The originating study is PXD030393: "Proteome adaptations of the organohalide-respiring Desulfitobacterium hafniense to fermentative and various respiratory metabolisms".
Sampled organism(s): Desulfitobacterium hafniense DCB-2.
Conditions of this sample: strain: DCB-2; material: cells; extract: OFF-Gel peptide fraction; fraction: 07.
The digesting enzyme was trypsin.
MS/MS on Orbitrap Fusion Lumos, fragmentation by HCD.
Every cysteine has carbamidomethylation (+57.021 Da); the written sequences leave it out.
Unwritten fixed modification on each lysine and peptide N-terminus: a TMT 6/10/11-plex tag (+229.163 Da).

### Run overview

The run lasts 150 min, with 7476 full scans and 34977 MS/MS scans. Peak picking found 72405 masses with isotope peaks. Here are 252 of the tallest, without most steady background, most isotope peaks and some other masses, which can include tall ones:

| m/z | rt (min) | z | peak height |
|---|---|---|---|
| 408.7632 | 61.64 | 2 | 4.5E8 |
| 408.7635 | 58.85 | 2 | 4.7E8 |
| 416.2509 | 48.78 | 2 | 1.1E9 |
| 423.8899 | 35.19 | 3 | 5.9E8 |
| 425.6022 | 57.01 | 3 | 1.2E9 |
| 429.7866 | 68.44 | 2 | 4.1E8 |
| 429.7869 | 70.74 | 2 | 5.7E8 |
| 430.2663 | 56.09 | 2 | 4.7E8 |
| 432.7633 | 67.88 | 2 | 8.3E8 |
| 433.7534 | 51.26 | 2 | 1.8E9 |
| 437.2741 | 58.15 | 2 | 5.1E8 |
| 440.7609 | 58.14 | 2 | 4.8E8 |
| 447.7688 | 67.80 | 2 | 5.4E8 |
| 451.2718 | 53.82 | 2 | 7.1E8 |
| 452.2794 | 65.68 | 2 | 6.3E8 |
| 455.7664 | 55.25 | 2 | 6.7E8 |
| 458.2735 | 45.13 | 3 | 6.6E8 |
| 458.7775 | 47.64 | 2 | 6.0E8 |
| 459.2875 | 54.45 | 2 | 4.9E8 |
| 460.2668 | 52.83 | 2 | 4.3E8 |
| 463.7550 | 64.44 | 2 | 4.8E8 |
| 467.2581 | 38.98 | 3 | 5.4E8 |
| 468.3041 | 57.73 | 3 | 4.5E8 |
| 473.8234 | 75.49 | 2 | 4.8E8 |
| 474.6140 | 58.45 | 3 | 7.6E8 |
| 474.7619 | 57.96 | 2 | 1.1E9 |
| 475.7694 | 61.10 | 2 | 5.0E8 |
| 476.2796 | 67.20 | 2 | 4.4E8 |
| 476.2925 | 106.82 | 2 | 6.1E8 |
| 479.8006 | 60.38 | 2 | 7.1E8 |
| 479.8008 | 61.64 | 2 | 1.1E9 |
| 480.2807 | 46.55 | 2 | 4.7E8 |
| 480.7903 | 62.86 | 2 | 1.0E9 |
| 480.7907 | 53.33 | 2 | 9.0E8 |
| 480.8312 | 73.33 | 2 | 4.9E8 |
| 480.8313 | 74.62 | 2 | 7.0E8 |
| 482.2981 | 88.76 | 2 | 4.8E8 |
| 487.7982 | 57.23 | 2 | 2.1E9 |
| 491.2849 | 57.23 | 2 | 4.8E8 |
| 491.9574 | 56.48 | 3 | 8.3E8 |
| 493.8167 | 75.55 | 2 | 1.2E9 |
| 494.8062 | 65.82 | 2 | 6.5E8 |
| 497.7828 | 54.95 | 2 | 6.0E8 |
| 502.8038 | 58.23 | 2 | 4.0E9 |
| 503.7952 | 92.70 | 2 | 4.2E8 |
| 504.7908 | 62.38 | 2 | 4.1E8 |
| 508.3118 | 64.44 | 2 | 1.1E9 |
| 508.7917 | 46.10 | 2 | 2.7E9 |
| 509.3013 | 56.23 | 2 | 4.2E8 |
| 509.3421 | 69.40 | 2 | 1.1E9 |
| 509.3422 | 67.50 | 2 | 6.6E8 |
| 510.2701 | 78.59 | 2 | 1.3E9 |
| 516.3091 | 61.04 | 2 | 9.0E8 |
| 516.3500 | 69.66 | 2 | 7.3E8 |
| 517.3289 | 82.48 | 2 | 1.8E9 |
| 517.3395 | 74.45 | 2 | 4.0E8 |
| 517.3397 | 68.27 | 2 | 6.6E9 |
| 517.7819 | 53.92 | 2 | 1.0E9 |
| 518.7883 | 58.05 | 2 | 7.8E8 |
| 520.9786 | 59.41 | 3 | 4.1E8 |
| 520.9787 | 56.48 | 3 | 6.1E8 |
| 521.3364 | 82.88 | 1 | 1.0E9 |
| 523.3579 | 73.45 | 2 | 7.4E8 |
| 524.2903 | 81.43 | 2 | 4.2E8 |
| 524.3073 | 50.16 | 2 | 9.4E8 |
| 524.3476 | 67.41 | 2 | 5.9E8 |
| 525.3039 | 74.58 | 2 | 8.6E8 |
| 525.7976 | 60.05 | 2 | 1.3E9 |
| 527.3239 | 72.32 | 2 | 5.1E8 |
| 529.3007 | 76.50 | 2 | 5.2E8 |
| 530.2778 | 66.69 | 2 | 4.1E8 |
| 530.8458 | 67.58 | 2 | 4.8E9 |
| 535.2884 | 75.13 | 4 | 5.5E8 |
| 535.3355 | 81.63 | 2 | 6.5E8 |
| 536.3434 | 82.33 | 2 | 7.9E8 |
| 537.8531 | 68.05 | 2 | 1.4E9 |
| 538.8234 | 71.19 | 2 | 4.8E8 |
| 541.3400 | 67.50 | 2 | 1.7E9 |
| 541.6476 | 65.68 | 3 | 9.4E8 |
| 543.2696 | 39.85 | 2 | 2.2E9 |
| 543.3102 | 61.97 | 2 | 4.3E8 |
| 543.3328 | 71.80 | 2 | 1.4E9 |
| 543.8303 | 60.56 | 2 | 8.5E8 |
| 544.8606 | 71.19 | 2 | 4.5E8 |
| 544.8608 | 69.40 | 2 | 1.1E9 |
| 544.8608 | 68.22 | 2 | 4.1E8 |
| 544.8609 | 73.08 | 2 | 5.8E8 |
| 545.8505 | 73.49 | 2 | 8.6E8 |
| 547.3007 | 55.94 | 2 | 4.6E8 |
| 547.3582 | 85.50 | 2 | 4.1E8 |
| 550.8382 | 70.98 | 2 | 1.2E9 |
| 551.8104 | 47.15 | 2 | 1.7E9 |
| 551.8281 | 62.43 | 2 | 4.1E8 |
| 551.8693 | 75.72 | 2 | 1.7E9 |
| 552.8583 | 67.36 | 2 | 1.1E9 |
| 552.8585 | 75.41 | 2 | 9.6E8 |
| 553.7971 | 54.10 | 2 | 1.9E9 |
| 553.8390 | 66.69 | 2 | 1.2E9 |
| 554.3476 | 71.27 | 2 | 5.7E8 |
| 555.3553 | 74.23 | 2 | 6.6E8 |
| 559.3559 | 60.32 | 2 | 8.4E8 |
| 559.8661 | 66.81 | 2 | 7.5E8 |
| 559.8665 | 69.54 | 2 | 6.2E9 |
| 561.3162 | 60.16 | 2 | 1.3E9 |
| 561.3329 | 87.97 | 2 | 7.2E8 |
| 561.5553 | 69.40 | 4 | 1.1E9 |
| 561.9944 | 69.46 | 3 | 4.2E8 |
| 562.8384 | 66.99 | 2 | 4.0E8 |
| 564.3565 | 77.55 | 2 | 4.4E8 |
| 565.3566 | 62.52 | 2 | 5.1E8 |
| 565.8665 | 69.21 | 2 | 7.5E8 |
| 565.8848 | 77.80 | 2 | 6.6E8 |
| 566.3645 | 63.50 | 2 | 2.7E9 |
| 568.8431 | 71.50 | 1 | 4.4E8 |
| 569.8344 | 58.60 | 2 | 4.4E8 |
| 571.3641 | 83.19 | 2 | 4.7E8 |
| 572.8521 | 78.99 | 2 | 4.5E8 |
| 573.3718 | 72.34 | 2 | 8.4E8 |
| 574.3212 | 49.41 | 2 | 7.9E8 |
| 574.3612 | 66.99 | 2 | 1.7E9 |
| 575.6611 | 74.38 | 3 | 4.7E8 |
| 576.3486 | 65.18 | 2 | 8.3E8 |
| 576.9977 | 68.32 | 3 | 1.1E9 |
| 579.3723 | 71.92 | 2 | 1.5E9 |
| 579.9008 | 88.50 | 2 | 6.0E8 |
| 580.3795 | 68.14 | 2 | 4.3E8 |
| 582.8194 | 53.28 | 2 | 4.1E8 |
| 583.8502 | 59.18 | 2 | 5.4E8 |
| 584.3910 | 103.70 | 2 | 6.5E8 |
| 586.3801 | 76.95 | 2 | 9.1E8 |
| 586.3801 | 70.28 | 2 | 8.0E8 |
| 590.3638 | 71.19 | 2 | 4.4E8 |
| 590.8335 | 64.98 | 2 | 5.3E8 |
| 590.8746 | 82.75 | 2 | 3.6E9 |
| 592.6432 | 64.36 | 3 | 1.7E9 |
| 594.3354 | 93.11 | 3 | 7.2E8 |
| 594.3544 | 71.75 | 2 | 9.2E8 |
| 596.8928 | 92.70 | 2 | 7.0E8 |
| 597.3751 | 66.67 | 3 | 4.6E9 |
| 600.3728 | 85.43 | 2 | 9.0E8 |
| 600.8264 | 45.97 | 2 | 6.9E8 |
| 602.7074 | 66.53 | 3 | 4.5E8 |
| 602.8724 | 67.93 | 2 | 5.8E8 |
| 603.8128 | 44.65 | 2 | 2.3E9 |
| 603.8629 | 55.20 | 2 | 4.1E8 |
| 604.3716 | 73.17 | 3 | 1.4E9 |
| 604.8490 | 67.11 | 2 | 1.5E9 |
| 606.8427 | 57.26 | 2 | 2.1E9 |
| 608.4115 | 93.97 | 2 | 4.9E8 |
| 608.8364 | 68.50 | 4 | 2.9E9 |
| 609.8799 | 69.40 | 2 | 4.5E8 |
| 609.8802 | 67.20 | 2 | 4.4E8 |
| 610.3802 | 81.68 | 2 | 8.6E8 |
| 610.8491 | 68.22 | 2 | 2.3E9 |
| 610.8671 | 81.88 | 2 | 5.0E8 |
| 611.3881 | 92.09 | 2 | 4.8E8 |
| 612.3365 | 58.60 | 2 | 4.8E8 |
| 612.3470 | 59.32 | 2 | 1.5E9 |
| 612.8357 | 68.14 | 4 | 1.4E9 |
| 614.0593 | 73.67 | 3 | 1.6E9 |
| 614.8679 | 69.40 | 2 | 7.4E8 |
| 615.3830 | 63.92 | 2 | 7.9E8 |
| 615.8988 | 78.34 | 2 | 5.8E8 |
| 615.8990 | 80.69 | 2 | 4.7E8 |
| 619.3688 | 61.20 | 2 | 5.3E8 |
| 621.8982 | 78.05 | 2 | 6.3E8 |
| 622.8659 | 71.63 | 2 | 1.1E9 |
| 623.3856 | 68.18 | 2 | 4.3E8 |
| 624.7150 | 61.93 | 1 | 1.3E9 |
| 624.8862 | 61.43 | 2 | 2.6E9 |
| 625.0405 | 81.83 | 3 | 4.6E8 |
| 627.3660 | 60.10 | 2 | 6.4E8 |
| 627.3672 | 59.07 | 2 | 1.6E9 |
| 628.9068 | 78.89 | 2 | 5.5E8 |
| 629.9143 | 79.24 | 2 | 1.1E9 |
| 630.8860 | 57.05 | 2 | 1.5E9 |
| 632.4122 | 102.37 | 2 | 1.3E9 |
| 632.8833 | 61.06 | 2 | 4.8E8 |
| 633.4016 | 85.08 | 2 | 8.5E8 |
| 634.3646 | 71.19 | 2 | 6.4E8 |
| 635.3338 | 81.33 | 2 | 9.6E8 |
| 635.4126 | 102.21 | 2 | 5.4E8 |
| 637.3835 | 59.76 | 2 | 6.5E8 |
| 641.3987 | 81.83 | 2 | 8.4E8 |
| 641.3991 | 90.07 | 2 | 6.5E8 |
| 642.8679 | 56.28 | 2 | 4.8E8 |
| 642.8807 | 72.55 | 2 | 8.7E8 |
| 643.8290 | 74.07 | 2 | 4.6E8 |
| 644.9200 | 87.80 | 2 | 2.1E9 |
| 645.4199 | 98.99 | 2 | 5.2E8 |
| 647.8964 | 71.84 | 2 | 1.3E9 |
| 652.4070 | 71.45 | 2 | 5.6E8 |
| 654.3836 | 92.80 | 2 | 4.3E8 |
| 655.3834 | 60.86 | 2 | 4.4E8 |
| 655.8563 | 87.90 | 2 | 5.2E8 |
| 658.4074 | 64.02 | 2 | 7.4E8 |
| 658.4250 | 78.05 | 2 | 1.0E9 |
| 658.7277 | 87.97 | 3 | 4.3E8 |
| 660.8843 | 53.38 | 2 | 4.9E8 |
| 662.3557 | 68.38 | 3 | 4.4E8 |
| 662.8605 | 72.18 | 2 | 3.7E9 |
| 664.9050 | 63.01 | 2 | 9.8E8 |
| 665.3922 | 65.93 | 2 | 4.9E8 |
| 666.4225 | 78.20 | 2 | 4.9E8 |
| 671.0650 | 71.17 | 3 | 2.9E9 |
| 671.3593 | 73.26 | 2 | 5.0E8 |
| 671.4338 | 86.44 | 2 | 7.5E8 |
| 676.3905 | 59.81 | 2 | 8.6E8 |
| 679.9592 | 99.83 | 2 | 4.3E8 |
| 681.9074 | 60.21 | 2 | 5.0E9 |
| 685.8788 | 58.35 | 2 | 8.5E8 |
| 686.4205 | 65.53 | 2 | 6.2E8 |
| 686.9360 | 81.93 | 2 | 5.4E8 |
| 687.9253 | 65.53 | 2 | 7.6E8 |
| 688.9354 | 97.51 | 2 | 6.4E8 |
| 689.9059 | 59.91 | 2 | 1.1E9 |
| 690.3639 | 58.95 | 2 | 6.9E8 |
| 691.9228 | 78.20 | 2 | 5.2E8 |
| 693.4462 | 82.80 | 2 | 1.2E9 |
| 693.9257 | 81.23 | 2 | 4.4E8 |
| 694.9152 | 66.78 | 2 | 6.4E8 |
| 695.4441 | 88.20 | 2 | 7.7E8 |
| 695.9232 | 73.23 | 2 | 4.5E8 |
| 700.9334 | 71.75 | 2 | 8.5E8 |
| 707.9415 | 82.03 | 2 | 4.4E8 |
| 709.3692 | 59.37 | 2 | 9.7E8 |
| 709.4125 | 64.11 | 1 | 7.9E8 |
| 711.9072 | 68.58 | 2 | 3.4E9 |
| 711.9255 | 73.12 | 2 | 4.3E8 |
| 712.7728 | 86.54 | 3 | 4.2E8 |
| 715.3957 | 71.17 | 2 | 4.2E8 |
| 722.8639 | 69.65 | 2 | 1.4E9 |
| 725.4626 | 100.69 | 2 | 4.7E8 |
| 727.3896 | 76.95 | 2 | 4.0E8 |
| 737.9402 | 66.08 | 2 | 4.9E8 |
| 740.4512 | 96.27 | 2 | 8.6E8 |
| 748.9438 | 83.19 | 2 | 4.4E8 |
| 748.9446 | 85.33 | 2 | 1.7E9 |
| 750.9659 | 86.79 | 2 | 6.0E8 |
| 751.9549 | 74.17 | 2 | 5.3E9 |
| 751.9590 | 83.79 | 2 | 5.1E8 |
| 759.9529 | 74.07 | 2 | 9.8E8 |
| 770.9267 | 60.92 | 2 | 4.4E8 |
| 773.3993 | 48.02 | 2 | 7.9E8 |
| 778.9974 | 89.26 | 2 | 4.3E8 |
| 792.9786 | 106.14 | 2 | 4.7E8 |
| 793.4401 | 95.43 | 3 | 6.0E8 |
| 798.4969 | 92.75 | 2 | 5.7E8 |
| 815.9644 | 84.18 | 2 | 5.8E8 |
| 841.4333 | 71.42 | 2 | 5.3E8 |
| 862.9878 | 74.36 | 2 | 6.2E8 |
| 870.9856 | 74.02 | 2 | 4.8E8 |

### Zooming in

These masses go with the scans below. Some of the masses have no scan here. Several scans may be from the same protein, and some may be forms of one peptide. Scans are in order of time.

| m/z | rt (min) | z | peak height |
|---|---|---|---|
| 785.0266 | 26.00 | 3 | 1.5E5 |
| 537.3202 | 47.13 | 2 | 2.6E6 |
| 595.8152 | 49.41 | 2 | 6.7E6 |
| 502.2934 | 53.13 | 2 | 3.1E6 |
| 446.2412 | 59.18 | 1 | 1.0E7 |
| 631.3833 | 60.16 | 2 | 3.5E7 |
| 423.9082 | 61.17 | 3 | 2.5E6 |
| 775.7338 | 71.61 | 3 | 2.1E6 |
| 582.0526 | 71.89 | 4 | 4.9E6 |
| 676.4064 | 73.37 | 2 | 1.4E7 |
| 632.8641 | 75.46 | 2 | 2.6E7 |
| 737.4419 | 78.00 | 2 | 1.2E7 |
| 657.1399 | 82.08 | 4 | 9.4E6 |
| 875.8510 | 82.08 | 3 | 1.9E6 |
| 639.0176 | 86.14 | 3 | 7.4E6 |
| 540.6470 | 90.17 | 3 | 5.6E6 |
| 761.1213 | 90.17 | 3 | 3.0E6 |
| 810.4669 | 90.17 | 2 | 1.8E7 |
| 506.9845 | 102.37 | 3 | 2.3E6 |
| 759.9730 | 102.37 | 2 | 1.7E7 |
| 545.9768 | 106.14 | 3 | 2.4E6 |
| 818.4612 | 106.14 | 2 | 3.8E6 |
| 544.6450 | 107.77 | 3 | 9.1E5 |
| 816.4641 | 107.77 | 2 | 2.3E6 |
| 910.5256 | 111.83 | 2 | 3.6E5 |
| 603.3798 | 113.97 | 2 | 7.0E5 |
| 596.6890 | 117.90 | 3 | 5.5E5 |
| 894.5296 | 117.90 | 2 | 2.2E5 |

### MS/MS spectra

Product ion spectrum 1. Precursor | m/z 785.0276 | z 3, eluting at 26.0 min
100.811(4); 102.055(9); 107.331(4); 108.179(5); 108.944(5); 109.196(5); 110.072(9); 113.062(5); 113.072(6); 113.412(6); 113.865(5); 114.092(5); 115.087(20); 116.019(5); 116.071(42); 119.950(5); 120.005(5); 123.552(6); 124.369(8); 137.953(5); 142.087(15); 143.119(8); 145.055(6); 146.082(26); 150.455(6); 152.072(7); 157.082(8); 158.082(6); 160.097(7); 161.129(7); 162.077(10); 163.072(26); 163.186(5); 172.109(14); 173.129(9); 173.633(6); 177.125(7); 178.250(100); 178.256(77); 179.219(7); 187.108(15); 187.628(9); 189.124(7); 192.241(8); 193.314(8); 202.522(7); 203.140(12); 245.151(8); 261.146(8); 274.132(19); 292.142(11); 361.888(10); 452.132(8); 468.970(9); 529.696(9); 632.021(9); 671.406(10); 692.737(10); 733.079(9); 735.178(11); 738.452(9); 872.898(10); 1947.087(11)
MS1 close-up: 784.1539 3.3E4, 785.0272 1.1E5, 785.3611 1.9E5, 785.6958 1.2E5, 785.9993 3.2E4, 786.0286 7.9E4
Proposed peptide: unidentified

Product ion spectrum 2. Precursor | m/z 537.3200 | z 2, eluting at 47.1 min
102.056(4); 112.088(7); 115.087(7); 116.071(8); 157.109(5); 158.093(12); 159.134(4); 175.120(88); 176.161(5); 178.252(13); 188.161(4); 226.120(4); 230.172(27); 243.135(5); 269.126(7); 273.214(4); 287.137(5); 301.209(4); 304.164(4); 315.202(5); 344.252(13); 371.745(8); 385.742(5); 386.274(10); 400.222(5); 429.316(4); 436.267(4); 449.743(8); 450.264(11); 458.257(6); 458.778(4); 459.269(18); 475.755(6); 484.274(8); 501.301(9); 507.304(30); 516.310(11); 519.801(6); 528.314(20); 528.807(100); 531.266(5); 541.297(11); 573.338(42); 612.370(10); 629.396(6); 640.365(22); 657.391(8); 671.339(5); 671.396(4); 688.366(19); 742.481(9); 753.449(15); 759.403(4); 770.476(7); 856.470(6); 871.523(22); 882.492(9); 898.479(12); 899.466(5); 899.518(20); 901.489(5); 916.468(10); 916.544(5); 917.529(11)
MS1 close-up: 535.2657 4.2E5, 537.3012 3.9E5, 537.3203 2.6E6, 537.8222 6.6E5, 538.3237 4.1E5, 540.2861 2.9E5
Proposed peptide: RDGVLER (0.99)
Peak annotations:
102.056 imm(E)
112.088 imm(R-NH3)
157.109 y1-H2O
158.093 y1-NH3
175.120 y1
230.172 whole tag
243.135 int LE
287.137 y2-NH3
304.164 y2
385.742 b5^2+
386.274 b1
400.222 y3-NH3
450.264 b6^2+
484.274 b2-NH3
501.301 b2
528.314 parent-H2O^2+
528.807 parent-NH3^2+
541.297 b3-NH3
573.338 y5
629.396 a4
640.365 b4-NH3
657.391 b4
671.339 y6-NH3
688.366 y6
742.481 a5
753.449 b5-NH3
770.476 b5
871.523 a6
882.492 b6-NH3
899.518 b6

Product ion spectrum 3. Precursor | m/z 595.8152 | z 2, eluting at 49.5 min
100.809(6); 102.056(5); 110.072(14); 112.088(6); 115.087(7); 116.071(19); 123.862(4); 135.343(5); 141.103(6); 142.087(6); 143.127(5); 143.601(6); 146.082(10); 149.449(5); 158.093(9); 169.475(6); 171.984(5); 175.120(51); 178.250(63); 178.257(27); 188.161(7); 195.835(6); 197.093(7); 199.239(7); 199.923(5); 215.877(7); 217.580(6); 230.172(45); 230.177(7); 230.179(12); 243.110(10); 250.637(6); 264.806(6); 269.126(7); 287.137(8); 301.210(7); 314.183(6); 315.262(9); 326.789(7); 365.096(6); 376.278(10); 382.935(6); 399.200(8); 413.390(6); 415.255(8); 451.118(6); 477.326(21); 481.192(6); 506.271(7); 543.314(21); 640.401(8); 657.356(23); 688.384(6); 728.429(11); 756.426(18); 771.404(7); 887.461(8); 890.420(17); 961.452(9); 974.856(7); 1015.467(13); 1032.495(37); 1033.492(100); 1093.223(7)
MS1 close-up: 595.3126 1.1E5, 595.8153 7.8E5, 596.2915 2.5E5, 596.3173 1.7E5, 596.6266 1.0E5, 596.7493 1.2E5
Proposed peptide: ANQNVMER (0.99)
Peak annotations:
102.056 imm(E)
112.088 imm(R-NH3)
158.093 y1-NH3
175.120 y1
230.172 whole tag
287.137 y2-NH3
301.210 b1
415.255 b2
543.314 b3
657.356 b4
728.429 a5
756.426 b5
887.461 b6
890.420 y7

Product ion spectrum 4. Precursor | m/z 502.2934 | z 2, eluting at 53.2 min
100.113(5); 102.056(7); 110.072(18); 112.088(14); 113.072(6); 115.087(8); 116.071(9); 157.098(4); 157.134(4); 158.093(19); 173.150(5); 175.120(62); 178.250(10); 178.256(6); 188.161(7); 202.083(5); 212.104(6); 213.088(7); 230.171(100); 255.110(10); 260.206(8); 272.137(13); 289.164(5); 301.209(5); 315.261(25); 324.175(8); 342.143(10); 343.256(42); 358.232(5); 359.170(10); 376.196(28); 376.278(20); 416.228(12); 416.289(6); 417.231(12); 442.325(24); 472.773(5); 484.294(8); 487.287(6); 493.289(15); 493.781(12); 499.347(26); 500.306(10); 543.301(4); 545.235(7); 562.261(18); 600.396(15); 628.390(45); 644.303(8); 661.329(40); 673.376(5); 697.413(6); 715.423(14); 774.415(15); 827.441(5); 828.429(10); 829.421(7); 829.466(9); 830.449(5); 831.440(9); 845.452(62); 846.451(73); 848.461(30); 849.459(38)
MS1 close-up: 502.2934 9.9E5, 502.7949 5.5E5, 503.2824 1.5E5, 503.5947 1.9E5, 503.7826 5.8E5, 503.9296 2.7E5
Proposed peptide: IVGESNR (0.99)
Peak annotations:
102.056 imm(E)
112.088 imm(R-NH3)
157.098 int VG
158.093 y1-NH3
175.120 y1
202.083 int SN
230.171 whole tag
272.137 y2-NH3
289.164 y2
315.261 a1
343.256 b1
359.170 y3-NH3
376.196 y3
442.325 b2
493.289 parent-H2O^2+
493.781 parent-NH3^2+
499.347 b3
545.235 y5-NH3
562.261 y5
600.396 a4
628.390 b4
644.303 y6-NH3
661.329 y6
697.413 b5-H2O
715.423 b5
829.466 b6

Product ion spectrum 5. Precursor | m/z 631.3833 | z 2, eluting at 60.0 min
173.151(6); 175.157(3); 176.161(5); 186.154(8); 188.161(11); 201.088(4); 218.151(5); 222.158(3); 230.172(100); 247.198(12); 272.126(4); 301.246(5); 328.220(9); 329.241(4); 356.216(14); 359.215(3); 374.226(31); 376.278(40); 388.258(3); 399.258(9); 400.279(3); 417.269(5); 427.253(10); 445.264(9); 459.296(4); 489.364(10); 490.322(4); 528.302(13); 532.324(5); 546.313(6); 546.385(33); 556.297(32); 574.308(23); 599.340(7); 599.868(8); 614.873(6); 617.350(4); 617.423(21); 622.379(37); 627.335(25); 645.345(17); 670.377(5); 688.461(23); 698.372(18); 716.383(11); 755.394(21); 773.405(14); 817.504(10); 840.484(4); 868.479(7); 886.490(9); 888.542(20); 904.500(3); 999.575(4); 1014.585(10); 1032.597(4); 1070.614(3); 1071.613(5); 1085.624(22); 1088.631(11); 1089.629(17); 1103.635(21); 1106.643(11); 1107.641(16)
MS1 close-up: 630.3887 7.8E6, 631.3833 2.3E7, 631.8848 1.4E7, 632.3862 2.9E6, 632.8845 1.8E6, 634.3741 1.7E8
Proposed peptide: none found

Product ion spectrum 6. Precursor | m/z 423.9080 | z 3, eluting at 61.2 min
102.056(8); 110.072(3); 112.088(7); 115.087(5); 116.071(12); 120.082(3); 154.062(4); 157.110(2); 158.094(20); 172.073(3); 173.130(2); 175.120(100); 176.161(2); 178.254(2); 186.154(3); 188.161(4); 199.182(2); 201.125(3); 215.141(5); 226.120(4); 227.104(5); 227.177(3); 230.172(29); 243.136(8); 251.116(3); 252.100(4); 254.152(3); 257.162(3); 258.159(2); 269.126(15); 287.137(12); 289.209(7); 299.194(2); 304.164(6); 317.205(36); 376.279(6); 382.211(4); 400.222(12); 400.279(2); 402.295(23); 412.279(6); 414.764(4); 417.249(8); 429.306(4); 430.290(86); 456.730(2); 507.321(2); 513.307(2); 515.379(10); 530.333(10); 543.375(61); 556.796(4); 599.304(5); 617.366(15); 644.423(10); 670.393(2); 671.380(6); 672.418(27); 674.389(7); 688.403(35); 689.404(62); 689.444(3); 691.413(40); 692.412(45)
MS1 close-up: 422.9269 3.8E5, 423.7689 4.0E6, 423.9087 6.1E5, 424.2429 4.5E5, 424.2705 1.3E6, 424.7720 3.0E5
Proposed peptide: unknown

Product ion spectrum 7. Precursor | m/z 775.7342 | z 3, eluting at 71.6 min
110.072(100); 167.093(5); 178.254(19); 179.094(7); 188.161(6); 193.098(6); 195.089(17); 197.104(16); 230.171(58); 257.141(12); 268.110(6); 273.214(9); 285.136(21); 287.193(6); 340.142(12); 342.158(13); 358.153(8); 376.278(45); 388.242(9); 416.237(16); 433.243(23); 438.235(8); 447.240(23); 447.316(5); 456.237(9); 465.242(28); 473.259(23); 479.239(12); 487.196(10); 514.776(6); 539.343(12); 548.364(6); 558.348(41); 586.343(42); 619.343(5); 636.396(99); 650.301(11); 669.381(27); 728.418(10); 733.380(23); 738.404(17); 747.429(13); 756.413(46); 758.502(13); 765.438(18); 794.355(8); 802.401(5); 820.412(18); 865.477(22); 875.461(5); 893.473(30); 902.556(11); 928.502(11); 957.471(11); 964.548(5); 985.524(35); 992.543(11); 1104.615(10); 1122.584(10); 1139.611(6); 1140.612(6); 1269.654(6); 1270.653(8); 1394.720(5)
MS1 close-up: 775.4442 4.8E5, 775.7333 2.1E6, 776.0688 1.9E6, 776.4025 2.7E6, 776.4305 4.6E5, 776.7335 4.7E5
Proposed peptide: GEGIM(+15.99)SHVFHGYEPYK (0.99)
Peak annotations:
110.072 imm(H)
167.093 int HG-CO
195.089 int HG
230.171 whole tag
257.141 int FH-CO
285.136 int FH
287.193 b1
342.158 int FHG
358.153 int HGY
376.278 y1
388.242 a2
416.237 b2
473.259 b3
479.239 b7^2+
487.196 int HGYE
539.343 y2
558.348 a4
586.343 b4
636.396 y3
669.381 b5-CH4SO
733.380 b5
747.429 y4-H2O
756.413 b6-CH4SO
765.438 y4
802.401 b6-H2O
820.412 b6
893.473 b7-CH4SO
928.502 y5
957.471 b7
985.524 y6
992.543 b8-CH4SO
1122.584 y7
1139.611 b9-CH4SO
1140.612 b9-CH4SO isotope
1269.654 y8
1270.653 y8 isotope

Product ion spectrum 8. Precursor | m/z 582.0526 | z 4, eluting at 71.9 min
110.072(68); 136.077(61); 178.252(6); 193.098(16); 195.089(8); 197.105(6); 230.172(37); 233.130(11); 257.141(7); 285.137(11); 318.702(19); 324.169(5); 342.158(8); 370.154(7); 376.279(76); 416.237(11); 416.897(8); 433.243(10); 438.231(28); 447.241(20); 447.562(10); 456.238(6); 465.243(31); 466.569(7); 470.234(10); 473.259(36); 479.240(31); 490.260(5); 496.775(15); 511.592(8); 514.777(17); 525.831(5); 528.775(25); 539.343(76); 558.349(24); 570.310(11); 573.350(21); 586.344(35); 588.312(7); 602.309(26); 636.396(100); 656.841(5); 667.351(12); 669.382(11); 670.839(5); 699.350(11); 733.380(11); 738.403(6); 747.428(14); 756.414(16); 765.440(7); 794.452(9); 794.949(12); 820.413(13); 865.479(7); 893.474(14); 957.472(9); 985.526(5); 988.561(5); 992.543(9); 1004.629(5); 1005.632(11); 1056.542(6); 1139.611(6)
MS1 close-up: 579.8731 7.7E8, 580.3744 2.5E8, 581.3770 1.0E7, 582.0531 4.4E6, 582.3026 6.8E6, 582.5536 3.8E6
Same neutral mass as scan 7, in a different charge state and at about the same time. The peaks in common include scan 7's b6, b7, b7^2+, y1, y2, y3, y4 and y6.
Proposed peptide: GEGIM(+15.99)SHVFHGYEPYK (0.99)
Peak annotations:
110.072 imm(H)
136.077 imm(Y)
195.089 int HG
230.172 whole tag
257.141 int FH-CO
285.137 int FH
318.702 y3^2+
324.169 int SHV
342.158 int FHG
376.279 y1
416.237 b2
447.562 b10^3+
456.238 y5-NH3^2+
466.569 b11^3+
470.234 b7-H2O^2+
473.259 b3
479.240 b7^2+
528.775 b8^2+
539.343 y2
558.349 a4
586.344 b4
602.309 b9^2+
636.396 y3
669.382 b5-CH4SO
670.839 b10^2+
699.350 b11^2+
733.380 b5
747.428 y4-H2O
756.414 b6-CH4SO
765.440 y4
820.413 b6
893.474 b7-CH4SO
957.472 b7
985.526 y6
992.543 b8-CH4SO
1056.542 b8
1139.611 b9-CH4SO

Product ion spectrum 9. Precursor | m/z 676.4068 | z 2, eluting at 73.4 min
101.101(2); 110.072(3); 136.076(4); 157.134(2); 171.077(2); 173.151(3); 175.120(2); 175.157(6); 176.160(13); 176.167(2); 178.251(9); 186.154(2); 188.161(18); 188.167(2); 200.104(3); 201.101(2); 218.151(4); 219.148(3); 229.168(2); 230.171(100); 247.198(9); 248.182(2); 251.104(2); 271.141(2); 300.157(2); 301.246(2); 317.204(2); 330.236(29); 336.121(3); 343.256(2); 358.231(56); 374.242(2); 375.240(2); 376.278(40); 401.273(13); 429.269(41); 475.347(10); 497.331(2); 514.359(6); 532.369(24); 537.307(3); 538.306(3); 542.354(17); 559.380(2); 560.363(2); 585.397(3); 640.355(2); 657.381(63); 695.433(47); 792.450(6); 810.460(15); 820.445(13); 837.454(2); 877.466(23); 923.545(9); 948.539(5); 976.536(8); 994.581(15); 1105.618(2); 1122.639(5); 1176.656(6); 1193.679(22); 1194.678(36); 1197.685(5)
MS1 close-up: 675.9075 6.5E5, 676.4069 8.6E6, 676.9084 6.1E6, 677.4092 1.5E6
Proposed peptide: QALDYGVK (0.99)
Peak annotations:
136.076 imm(Y)
230.171 whole tag
300.157 int ALD
330.236 a1
336.121 int DYG
358.231 b1
376.278 y1
401.273 a2
429.269 b2
475.347 y2
514.359 a3
532.369 y3
542.354 b3
640.355 b4-NH3
657.381 b4
695.433 y4
792.450 y5-H2O
810.460 y5
820.445 b5
877.466 b6
923.545 y6
948.539 a7
976.536 b7
994.581 y7

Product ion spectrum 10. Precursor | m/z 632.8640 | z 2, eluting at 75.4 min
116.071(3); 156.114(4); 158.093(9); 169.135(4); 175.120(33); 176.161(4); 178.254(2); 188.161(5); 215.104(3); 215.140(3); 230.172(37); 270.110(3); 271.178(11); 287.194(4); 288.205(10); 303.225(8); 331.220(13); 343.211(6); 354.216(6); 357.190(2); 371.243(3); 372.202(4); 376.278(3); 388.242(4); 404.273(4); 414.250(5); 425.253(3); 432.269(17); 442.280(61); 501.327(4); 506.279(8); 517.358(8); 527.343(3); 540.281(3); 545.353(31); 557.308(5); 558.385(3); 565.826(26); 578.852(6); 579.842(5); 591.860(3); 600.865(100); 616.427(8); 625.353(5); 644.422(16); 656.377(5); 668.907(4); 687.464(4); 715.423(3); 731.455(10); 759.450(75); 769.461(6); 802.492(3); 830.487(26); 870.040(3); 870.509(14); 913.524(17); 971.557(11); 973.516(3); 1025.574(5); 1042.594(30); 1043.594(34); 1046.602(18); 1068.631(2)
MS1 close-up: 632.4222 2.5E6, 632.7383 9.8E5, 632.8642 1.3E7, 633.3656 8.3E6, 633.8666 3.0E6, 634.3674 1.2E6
Proposed peptide: TTLVDAM(+15.99)LR (0.99)
Peak annotations:
158.093 y1-NH3
175.120 y1
230.172 whole tag
271.178 y2-NH3
288.205 y2
303.225 a1
331.220 b1
371.243 y3-CH4SO
404.273 a2
432.269 b2
442.280 y4-CH4SO
506.279 y4
517.358 a3
527.343 b3-H2O
545.353 b3
557.308 y5-CH4SO
600.865 parent-CH4SO^2+
616.427 a4
644.422 b4
656.377 y6-CH4SO
731.455 a5
759.450 b5
769.461 y7-CH4SO
802.492 a6
830.487 b6
870.509 y8-CH4SO
913.524 b7-CH4SO

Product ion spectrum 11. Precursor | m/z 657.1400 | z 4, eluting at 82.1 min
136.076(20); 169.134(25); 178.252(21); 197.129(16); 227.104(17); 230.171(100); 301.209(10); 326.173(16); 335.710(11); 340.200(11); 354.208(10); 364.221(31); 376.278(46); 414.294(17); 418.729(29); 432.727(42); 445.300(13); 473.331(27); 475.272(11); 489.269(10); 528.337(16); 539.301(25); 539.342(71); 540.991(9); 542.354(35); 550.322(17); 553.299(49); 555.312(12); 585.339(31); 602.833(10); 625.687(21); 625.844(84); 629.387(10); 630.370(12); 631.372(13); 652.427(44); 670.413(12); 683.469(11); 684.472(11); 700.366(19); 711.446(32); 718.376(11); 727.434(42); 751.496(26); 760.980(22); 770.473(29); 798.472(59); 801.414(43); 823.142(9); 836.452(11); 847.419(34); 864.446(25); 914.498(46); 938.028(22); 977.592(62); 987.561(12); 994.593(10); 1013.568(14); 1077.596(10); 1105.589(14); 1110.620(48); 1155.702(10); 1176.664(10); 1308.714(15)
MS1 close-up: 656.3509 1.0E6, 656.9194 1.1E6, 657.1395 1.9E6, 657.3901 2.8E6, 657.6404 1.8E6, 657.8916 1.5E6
Proposed peptide: REGYELQVSKPEVIYK (0.99)
Peak annotations:
136.076 imm(Y)
230.171 whole tag
326.173 int PEV
376.278 y1
432.727 b5^2+
489.269 b6^2+
539.342 y2
542.354 int SKP
550.322 b10^3+
553.299 b7^2+
555.312 b3-NH3
602.833 b8^2+
625.687 b12^3+
652.427 y3
711.446 y8^2+
718.376 b4-NH3
751.496 y4
760.980 y9^2+
836.452 a5
847.419 b5-NH3
864.446 b5
938.028 b12^2+
977.592 y6
987.561 b13^2+
1077.596 a7
1105.589 b7

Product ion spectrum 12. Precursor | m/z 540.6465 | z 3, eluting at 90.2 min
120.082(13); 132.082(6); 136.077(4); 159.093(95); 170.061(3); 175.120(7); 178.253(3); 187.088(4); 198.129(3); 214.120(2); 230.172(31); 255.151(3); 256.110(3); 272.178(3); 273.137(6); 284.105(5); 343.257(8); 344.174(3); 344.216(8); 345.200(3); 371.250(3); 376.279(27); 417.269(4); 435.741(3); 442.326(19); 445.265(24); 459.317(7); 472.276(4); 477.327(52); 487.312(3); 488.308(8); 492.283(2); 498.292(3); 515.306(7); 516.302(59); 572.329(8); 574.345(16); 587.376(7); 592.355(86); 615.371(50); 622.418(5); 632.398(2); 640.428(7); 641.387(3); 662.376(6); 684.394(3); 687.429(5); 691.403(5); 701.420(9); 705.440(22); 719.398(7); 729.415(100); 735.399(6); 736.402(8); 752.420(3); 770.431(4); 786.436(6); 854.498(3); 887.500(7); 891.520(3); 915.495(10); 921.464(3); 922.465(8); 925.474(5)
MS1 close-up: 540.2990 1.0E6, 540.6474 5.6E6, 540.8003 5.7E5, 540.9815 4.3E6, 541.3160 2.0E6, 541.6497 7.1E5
Proposed peptide: NTAVNWLDTK (0.99)
Peak annotations:
159.093 imm(W)
214.120 int VN
230.172 whole tag
344.216 b1
376.279 y1
417.269 a2
445.265 b2
459.317 y2-H2O
477.327 y2
488.308 a3
498.292 b3-H2O
516.302 b3
574.345 y3-H2O
587.376 a4
592.355 y3
615.371 b4
687.429 y4-H2O
701.420 a5
705.440 y4
729.415 b5
887.500 a6
891.520 y5
915.495 b6

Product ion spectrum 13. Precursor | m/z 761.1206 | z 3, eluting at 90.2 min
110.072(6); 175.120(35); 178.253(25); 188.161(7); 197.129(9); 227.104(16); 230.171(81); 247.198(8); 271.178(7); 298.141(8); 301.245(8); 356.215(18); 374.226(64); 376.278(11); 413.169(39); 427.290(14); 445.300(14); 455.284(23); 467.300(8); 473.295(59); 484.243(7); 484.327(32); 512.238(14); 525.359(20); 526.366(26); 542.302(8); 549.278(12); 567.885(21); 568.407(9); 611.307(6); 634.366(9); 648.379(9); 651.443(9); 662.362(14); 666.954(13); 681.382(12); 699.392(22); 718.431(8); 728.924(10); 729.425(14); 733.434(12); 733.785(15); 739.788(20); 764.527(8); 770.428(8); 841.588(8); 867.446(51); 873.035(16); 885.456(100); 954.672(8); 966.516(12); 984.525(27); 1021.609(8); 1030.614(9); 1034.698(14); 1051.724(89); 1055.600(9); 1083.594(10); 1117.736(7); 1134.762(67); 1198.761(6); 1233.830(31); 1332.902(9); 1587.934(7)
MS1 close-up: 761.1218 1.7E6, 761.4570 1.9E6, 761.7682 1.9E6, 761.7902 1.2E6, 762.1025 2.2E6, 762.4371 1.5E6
Proposed peptide: unassigned

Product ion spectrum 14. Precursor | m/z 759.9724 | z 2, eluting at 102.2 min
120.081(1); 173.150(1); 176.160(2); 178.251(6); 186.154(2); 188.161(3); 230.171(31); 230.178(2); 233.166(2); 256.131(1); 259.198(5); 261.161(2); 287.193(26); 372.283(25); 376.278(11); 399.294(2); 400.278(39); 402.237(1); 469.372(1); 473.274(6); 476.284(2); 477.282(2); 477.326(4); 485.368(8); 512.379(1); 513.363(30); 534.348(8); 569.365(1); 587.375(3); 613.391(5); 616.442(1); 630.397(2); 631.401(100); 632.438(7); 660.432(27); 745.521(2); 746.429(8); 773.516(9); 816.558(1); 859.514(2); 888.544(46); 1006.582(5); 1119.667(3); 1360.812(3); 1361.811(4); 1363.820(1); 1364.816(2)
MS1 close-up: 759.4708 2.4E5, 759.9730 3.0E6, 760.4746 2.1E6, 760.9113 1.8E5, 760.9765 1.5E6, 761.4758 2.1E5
Proposed peptide: GIIFIDPGTK (0.99)
Peak annotations:
120.081 imm(F)
230.171 whole tag
233.166 int IF-CO
256.131 int PGT
259.198 a1
261.161 int IF
287.193 b1
372.283 a2
376.278 y1
400.278 b2
477.326 y2
485.368 a3
513.363 b3
534.348 y3
613.391 y4-H2O
631.401 y4
632.438 a4
660.432 b4
745.521 a5
746.429 y5
773.516 b5
859.514 y6
888.544 b6
1006.582 y7
1119.667 y8

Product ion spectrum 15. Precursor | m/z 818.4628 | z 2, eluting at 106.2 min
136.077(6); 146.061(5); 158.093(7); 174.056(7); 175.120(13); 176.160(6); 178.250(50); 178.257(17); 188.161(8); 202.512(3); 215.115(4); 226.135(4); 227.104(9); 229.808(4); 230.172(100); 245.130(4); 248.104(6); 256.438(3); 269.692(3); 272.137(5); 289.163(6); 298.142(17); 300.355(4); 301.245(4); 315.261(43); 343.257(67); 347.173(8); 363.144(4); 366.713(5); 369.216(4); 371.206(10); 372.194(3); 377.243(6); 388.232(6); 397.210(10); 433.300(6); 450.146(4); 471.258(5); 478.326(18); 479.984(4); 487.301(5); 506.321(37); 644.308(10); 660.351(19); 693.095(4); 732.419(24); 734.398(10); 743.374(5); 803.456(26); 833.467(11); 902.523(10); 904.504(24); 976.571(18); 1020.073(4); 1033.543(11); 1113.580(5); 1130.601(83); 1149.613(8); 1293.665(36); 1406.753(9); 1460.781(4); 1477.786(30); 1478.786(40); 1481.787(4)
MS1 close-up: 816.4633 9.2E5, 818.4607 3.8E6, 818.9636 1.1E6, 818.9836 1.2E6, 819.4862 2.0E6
Proposed peptide: LYPEAVGW(+3.99)VVGGR (0.90)
Peak annotations:
136.077 imm(Y)
158.093 y1-NH3
175.120 y1
215.115 y2-NH3
227.104 int PE
230.172 whole tag
248.104 int GW(+3.99)
272.137 y3-NH3
289.163 y3
298.142 int PEA
315.261 a1
343.257 b1
347.173 int VGW(+3.99)
371.206 y4-NH3
388.232 y4
397.210 int PEAV
478.326 a2
487.301 y5
506.321 b2
644.308 int PEAVGW(+3.99)
660.351 y6-NH3
732.419 b4
734.398 y7
803.456 b5
833.467 y8
902.523 b6
904.504 y9
1033.543 y10
1113.580 y11-NH3
1130.601 y11
1149.613 b8
1293.665 y12

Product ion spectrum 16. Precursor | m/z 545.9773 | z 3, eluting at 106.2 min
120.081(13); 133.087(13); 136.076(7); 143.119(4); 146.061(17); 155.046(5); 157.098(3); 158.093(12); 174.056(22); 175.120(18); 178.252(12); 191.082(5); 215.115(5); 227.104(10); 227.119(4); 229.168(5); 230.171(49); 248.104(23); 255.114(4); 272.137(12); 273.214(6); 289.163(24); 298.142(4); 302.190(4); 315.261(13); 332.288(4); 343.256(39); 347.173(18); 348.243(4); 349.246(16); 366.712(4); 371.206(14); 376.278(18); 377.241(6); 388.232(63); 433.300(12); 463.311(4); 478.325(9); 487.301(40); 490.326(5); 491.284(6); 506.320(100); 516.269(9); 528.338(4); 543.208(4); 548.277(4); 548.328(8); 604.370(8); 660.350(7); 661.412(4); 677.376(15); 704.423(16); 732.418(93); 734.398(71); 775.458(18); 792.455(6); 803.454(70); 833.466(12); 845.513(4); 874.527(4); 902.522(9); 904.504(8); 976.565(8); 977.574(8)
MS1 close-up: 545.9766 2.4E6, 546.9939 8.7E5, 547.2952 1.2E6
The same neutral mass as scan 15, in a different charge state and at about the same time. Shared peaks include that scan's b6, y1, y3, y4, y5, y7, y8 and y9.
Proposed peptide: LYPEAVGW(+3.99)VVGGR (0.90)
Peak annotations:
136.076 imm(Y)
157.098 int VG
158.093 y1-NH3
175.120 y1
215.115 y2-NH3
227.104 int PE
230.171 whole tag
248.104 int GW(+3.99)
272.137 y3-NH3
289.163 y3
298.142 int PEA
315.261 a1
343.256 b1
347.173 int VGW(+3.99)
371.206 y4-NH3
388.232 y4
478.325 a2
487.301 y5
506.320 b2
660.350 y6-NH3
677.376 y6
704.423 a4
732.418 b4
734.398 y7
775.458 a5
803.454 b5
833.466 y8
874.527 a6
902.522 b6
904.504 y9

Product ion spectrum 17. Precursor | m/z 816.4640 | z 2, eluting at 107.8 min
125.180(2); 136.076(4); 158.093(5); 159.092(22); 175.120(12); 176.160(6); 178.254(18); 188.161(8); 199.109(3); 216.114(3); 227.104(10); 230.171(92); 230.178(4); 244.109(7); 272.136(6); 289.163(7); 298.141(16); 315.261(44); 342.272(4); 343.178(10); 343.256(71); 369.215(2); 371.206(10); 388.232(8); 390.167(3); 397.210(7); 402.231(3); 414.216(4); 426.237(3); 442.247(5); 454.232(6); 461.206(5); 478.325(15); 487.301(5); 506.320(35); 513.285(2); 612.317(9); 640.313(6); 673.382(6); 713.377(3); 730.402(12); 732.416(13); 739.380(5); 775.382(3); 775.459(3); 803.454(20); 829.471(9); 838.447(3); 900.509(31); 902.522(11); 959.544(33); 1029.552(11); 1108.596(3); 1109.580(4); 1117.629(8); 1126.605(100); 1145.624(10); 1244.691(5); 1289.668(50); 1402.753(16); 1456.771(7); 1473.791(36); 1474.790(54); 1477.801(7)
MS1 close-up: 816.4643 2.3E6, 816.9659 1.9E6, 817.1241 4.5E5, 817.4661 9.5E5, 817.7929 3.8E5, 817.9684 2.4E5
Compared with scan 16, this peptide measures about 4.00 Da lighter. The peaks in common include that scan's b2, b4, b5, b6, y1, y3, y4 and y5. Moved by the same mass: scan 16's y6 to 673.382, y7 to 730.402, y8 to 829.471, y9 to 900.509.
Proposed peptide: LYPEAVGWVVGGR (0.99)
Peak annotations:
136.076 imm(Y)
158.093 y1-NH3
159.092 imm(W)
175.120 y1
199.109 int PE-CO
216.114 int GW-CO
227.104 int PE
230.171 whole tag
244.109 int GW
272.136 y3-NH3
289.163 y3
298.141 int PEA
315.261 a1
343.178 int VGW
343.256 b1
371.206 y4-NH3
388.232 y4
390.167 int YPE
397.210 int PEAV
414.216 int AVGW
442.247 y9-NH3^2+
454.232 int PEAVG
461.206 int YPEA
478.325 a2
487.301 y5
506.320 b2
640.313 int PEAVGW
673.382 y6
713.377 y7-NH3
730.402 y7
732.416 b4
775.459 a5
803.454 b5
829.471 y8
900.509 y9
902.522 b6
959.544 b7
1029.552 y10
1108.596 y11-H2O
1109.580 y11-NH3
1117.629 a8
1126.605 y11
1145.624 b8
1244.691 b9
1289.668 y12

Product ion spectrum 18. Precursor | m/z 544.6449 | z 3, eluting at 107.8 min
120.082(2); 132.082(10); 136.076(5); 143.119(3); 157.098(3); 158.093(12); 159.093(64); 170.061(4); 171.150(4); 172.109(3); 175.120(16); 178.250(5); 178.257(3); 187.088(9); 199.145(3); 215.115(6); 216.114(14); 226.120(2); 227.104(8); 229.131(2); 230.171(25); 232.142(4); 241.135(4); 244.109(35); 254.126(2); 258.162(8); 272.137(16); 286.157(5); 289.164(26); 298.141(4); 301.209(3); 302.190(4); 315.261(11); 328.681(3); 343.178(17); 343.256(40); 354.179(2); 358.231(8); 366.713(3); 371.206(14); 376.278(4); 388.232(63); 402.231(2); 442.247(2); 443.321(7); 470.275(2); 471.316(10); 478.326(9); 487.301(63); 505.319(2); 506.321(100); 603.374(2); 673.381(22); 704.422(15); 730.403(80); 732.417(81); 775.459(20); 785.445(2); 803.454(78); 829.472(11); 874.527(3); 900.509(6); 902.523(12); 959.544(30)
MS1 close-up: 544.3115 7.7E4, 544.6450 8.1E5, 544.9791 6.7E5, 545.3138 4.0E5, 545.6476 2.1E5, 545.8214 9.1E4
Same neutral mass as scan 17, in a different charge state and at about the same time. Shared peaks include that scan's y1, y3, y4, y5, y6, y7, y8 and y9.
Proposed peptide: LYPEAVGWVVGGR (0.99)
Peak annotations:
136.076 imm(Y)
157.098 int VG
158.093 y1-NH3
159.093 imm(W)
171.150 int VV-CO
175.120 y1
199.145 int VV
215.115 y2-NH3
216.114 int GW-CO
227.104 int PE
230.171 whole tag
232.142 y2
244.109 int GW
258.162 int WV-CO
272.137 y3-NH3
286.157 int WV
289.164 y3
298.141 int PEA
315.261 a1
328.681 y6-NH3^2+
343.178 int VGW
343.256 b1
371.206 y4-NH3
388.232 y4
442.247 y9-NH3^2+
470.275 y5-NH3
478.326 a2
487.301 y5
506.321 b2
603.374 b3
673.381 y6
704.422 a4
730.403 y7
732.417 b4
775.459 a5
785.445 b5-H2O
803.454 b5
829.472 y8
874.527 a6
900.509 y9
902.523 b6
959.544 b7

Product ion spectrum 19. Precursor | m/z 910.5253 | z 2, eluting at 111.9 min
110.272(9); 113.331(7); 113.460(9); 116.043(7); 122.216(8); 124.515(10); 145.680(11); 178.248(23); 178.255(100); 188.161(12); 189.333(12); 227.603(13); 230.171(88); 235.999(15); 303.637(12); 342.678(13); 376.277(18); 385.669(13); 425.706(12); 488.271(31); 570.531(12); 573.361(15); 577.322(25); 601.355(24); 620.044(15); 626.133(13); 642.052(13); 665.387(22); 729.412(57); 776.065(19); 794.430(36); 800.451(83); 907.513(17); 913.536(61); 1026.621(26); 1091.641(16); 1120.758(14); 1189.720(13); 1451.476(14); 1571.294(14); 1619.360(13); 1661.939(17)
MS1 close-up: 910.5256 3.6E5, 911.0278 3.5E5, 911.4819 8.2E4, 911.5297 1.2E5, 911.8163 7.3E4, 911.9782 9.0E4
Proposed peptide: GSNLQALIEAW(+31.99)K (0.90)
Peak annotations:
230.171 whole tag
376.277 y1
488.271 b3
573.361 a4
577.322 y2-NH3
601.355 b4
665.387 y3
729.412 b5
794.430 y4
800.451 b6
907.513 y5
913.536 b7
1026.621 b8
1091.641 y7

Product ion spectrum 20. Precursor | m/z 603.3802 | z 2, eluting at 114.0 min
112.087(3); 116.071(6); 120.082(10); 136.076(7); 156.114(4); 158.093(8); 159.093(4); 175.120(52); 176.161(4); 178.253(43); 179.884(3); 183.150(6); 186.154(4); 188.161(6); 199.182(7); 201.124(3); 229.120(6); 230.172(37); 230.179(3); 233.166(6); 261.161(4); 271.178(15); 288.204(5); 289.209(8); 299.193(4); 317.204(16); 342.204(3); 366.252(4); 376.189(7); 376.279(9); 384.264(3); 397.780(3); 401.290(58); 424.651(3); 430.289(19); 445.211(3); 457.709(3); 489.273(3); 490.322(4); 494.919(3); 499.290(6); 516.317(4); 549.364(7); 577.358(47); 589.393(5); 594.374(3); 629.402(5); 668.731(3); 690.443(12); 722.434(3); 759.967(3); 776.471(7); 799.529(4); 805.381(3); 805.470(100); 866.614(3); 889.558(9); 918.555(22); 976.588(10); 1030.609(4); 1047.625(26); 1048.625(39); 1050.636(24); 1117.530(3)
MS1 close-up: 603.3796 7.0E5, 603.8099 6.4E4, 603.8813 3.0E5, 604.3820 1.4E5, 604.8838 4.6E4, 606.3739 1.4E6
Proposed peptide: SLFIDLIR (0.99)
Peak annotations:
112.087 imm(R-NH3)
120.082 imm(F)
158.093 y1-NH3
175.120 y1
201.124 int ID-CO
229.120 int ID
230.172 whole tag
233.166 int LF-CO
261.161 int LF
271.178 y2-NH3
288.204 y2
289.209 a1
317.204 b1
342.204 int IDL
376.189 int FID
384.264 y3-NH3
401.290 y3
430.289 b2
489.273 int LFID
499.290 y4-NH3
516.317 y4
549.364 a3
577.358 b3
594.374 parent-H2O^2+
629.402 y5
690.443 b4
776.471 y6
805.470 b5
889.558 y7
918.555 b6

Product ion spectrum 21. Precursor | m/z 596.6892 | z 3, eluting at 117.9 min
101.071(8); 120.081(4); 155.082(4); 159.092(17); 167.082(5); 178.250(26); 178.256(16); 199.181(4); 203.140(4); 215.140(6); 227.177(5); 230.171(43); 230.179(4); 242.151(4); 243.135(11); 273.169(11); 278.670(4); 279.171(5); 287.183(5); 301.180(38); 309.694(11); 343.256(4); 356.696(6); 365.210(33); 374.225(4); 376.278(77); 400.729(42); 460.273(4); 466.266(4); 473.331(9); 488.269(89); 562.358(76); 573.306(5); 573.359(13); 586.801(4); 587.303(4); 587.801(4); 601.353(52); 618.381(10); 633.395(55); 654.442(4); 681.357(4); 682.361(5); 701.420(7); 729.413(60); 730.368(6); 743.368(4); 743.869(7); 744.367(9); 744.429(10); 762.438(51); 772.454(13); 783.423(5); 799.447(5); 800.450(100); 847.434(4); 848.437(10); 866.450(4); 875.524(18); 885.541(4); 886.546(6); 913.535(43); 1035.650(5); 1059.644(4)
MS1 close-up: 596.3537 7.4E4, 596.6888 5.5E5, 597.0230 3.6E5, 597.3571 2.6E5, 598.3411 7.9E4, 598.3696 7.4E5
Against scan 19, this peptide measures about 31.99 Da lighter. Recurring here: that scan's b3, b4, b5, b6, b7 and y1. Moved by the same mass: scan 19's y3 to 633.395, y4 to 762.438, y5 to 875.524, y7 to 1059.644.
Proposed peptide: GSNLQALIEAWK (0.99)
Peak annotations:
101.071 imm(Q)
159.092 imm(W)
199.181 int LI-CO
215.140 int IE-CO
227.177 int LI
230.171 whole tag
242.151 int LQ
243.135 int IE
273.169 y2-NH3^2+
374.225 b2
376.278 y1
460.273 a3
488.269 b3
562.358 y2
573.359 a4
601.353 b4
633.395 y3
701.420 a5
729.413 b5
744.429 y4-H2O
762.438 y4
772.454 a6
783.423 b6-NH3
800.450 b6
875.524 y5
885.541 a7
913.535 b7
1059.644 y7

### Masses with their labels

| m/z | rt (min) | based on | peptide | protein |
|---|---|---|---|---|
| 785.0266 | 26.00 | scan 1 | no label | - |
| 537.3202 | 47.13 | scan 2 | RDGVLER | bipA |
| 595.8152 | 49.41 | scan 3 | ANQNVMER | bipA |
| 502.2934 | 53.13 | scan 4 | IVGESNR | bipA |
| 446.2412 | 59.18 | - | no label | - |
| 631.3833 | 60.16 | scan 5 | no label | - |
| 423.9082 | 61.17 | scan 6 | no label | - |
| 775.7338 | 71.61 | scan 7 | GEGIM(+15.99)SHVFHGYEPYK | bipA |
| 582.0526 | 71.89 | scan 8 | GEGIM(+15.99)SHVFHGYEPYK | bipA |
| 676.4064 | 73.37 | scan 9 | QALDYGVK | purN |
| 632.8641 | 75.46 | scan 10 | TTLVDAM(+15.99)LR | bipA |
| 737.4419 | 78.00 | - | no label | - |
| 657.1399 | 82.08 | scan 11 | REGYELQVSKPEVIYK | bipA |
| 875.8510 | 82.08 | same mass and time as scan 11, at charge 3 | REGYELQVSKPEVIYK | bipA |
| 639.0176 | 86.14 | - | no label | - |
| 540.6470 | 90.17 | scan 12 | NTAVNWLDTK | bipA |
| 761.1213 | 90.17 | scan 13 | no label | - |
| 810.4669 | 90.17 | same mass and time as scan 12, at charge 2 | NTAVNWLDTK | bipA |
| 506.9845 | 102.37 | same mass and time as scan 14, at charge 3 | GIIFIDPGTK | bipA |
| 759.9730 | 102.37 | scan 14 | GIIFIDPGTK | bipA |
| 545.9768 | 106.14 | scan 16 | LYPEAVGW(+3.99)VVGGR | purN |
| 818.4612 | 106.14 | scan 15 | LYPEAVGW(+3.99)VVGGR | purN |
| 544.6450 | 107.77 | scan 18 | LYPEAVGWVVGGR | purN |
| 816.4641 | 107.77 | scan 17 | LYPEAVGWVVGGR | purN |
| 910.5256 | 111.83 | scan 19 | GSNLQALIEAW(+31.99)K | purN |
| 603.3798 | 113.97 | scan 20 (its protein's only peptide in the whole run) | SLFIDLIR | Transcriptional regulator, PadR-like family (B8G072) (rests on one peptide) |
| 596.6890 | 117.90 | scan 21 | GSNLQALIEAWK | purN |
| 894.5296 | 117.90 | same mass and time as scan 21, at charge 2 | GSNLQALIEAWK | purN |

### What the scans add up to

- Scans 2, 3, 4, 7, 8, 10, 11, 12 and 14: 8 peptides of Large ribosomal subunit assembly factor BipA (bipA, B8FWE0). These scans cover residues 20-28, 35-42, 61-70, 243-249, 376-391, 462-477, 508-517 and 523-529 of its 610 residues.
- Scans 9, 15, 16, 17, 18, 19 and 21: 3 peptides of Phosphoribosylglycinamide formyltransferase (purN, B8FP04). These scans cover residues 12-23, 124-131 and 177-189 of its 200 residues.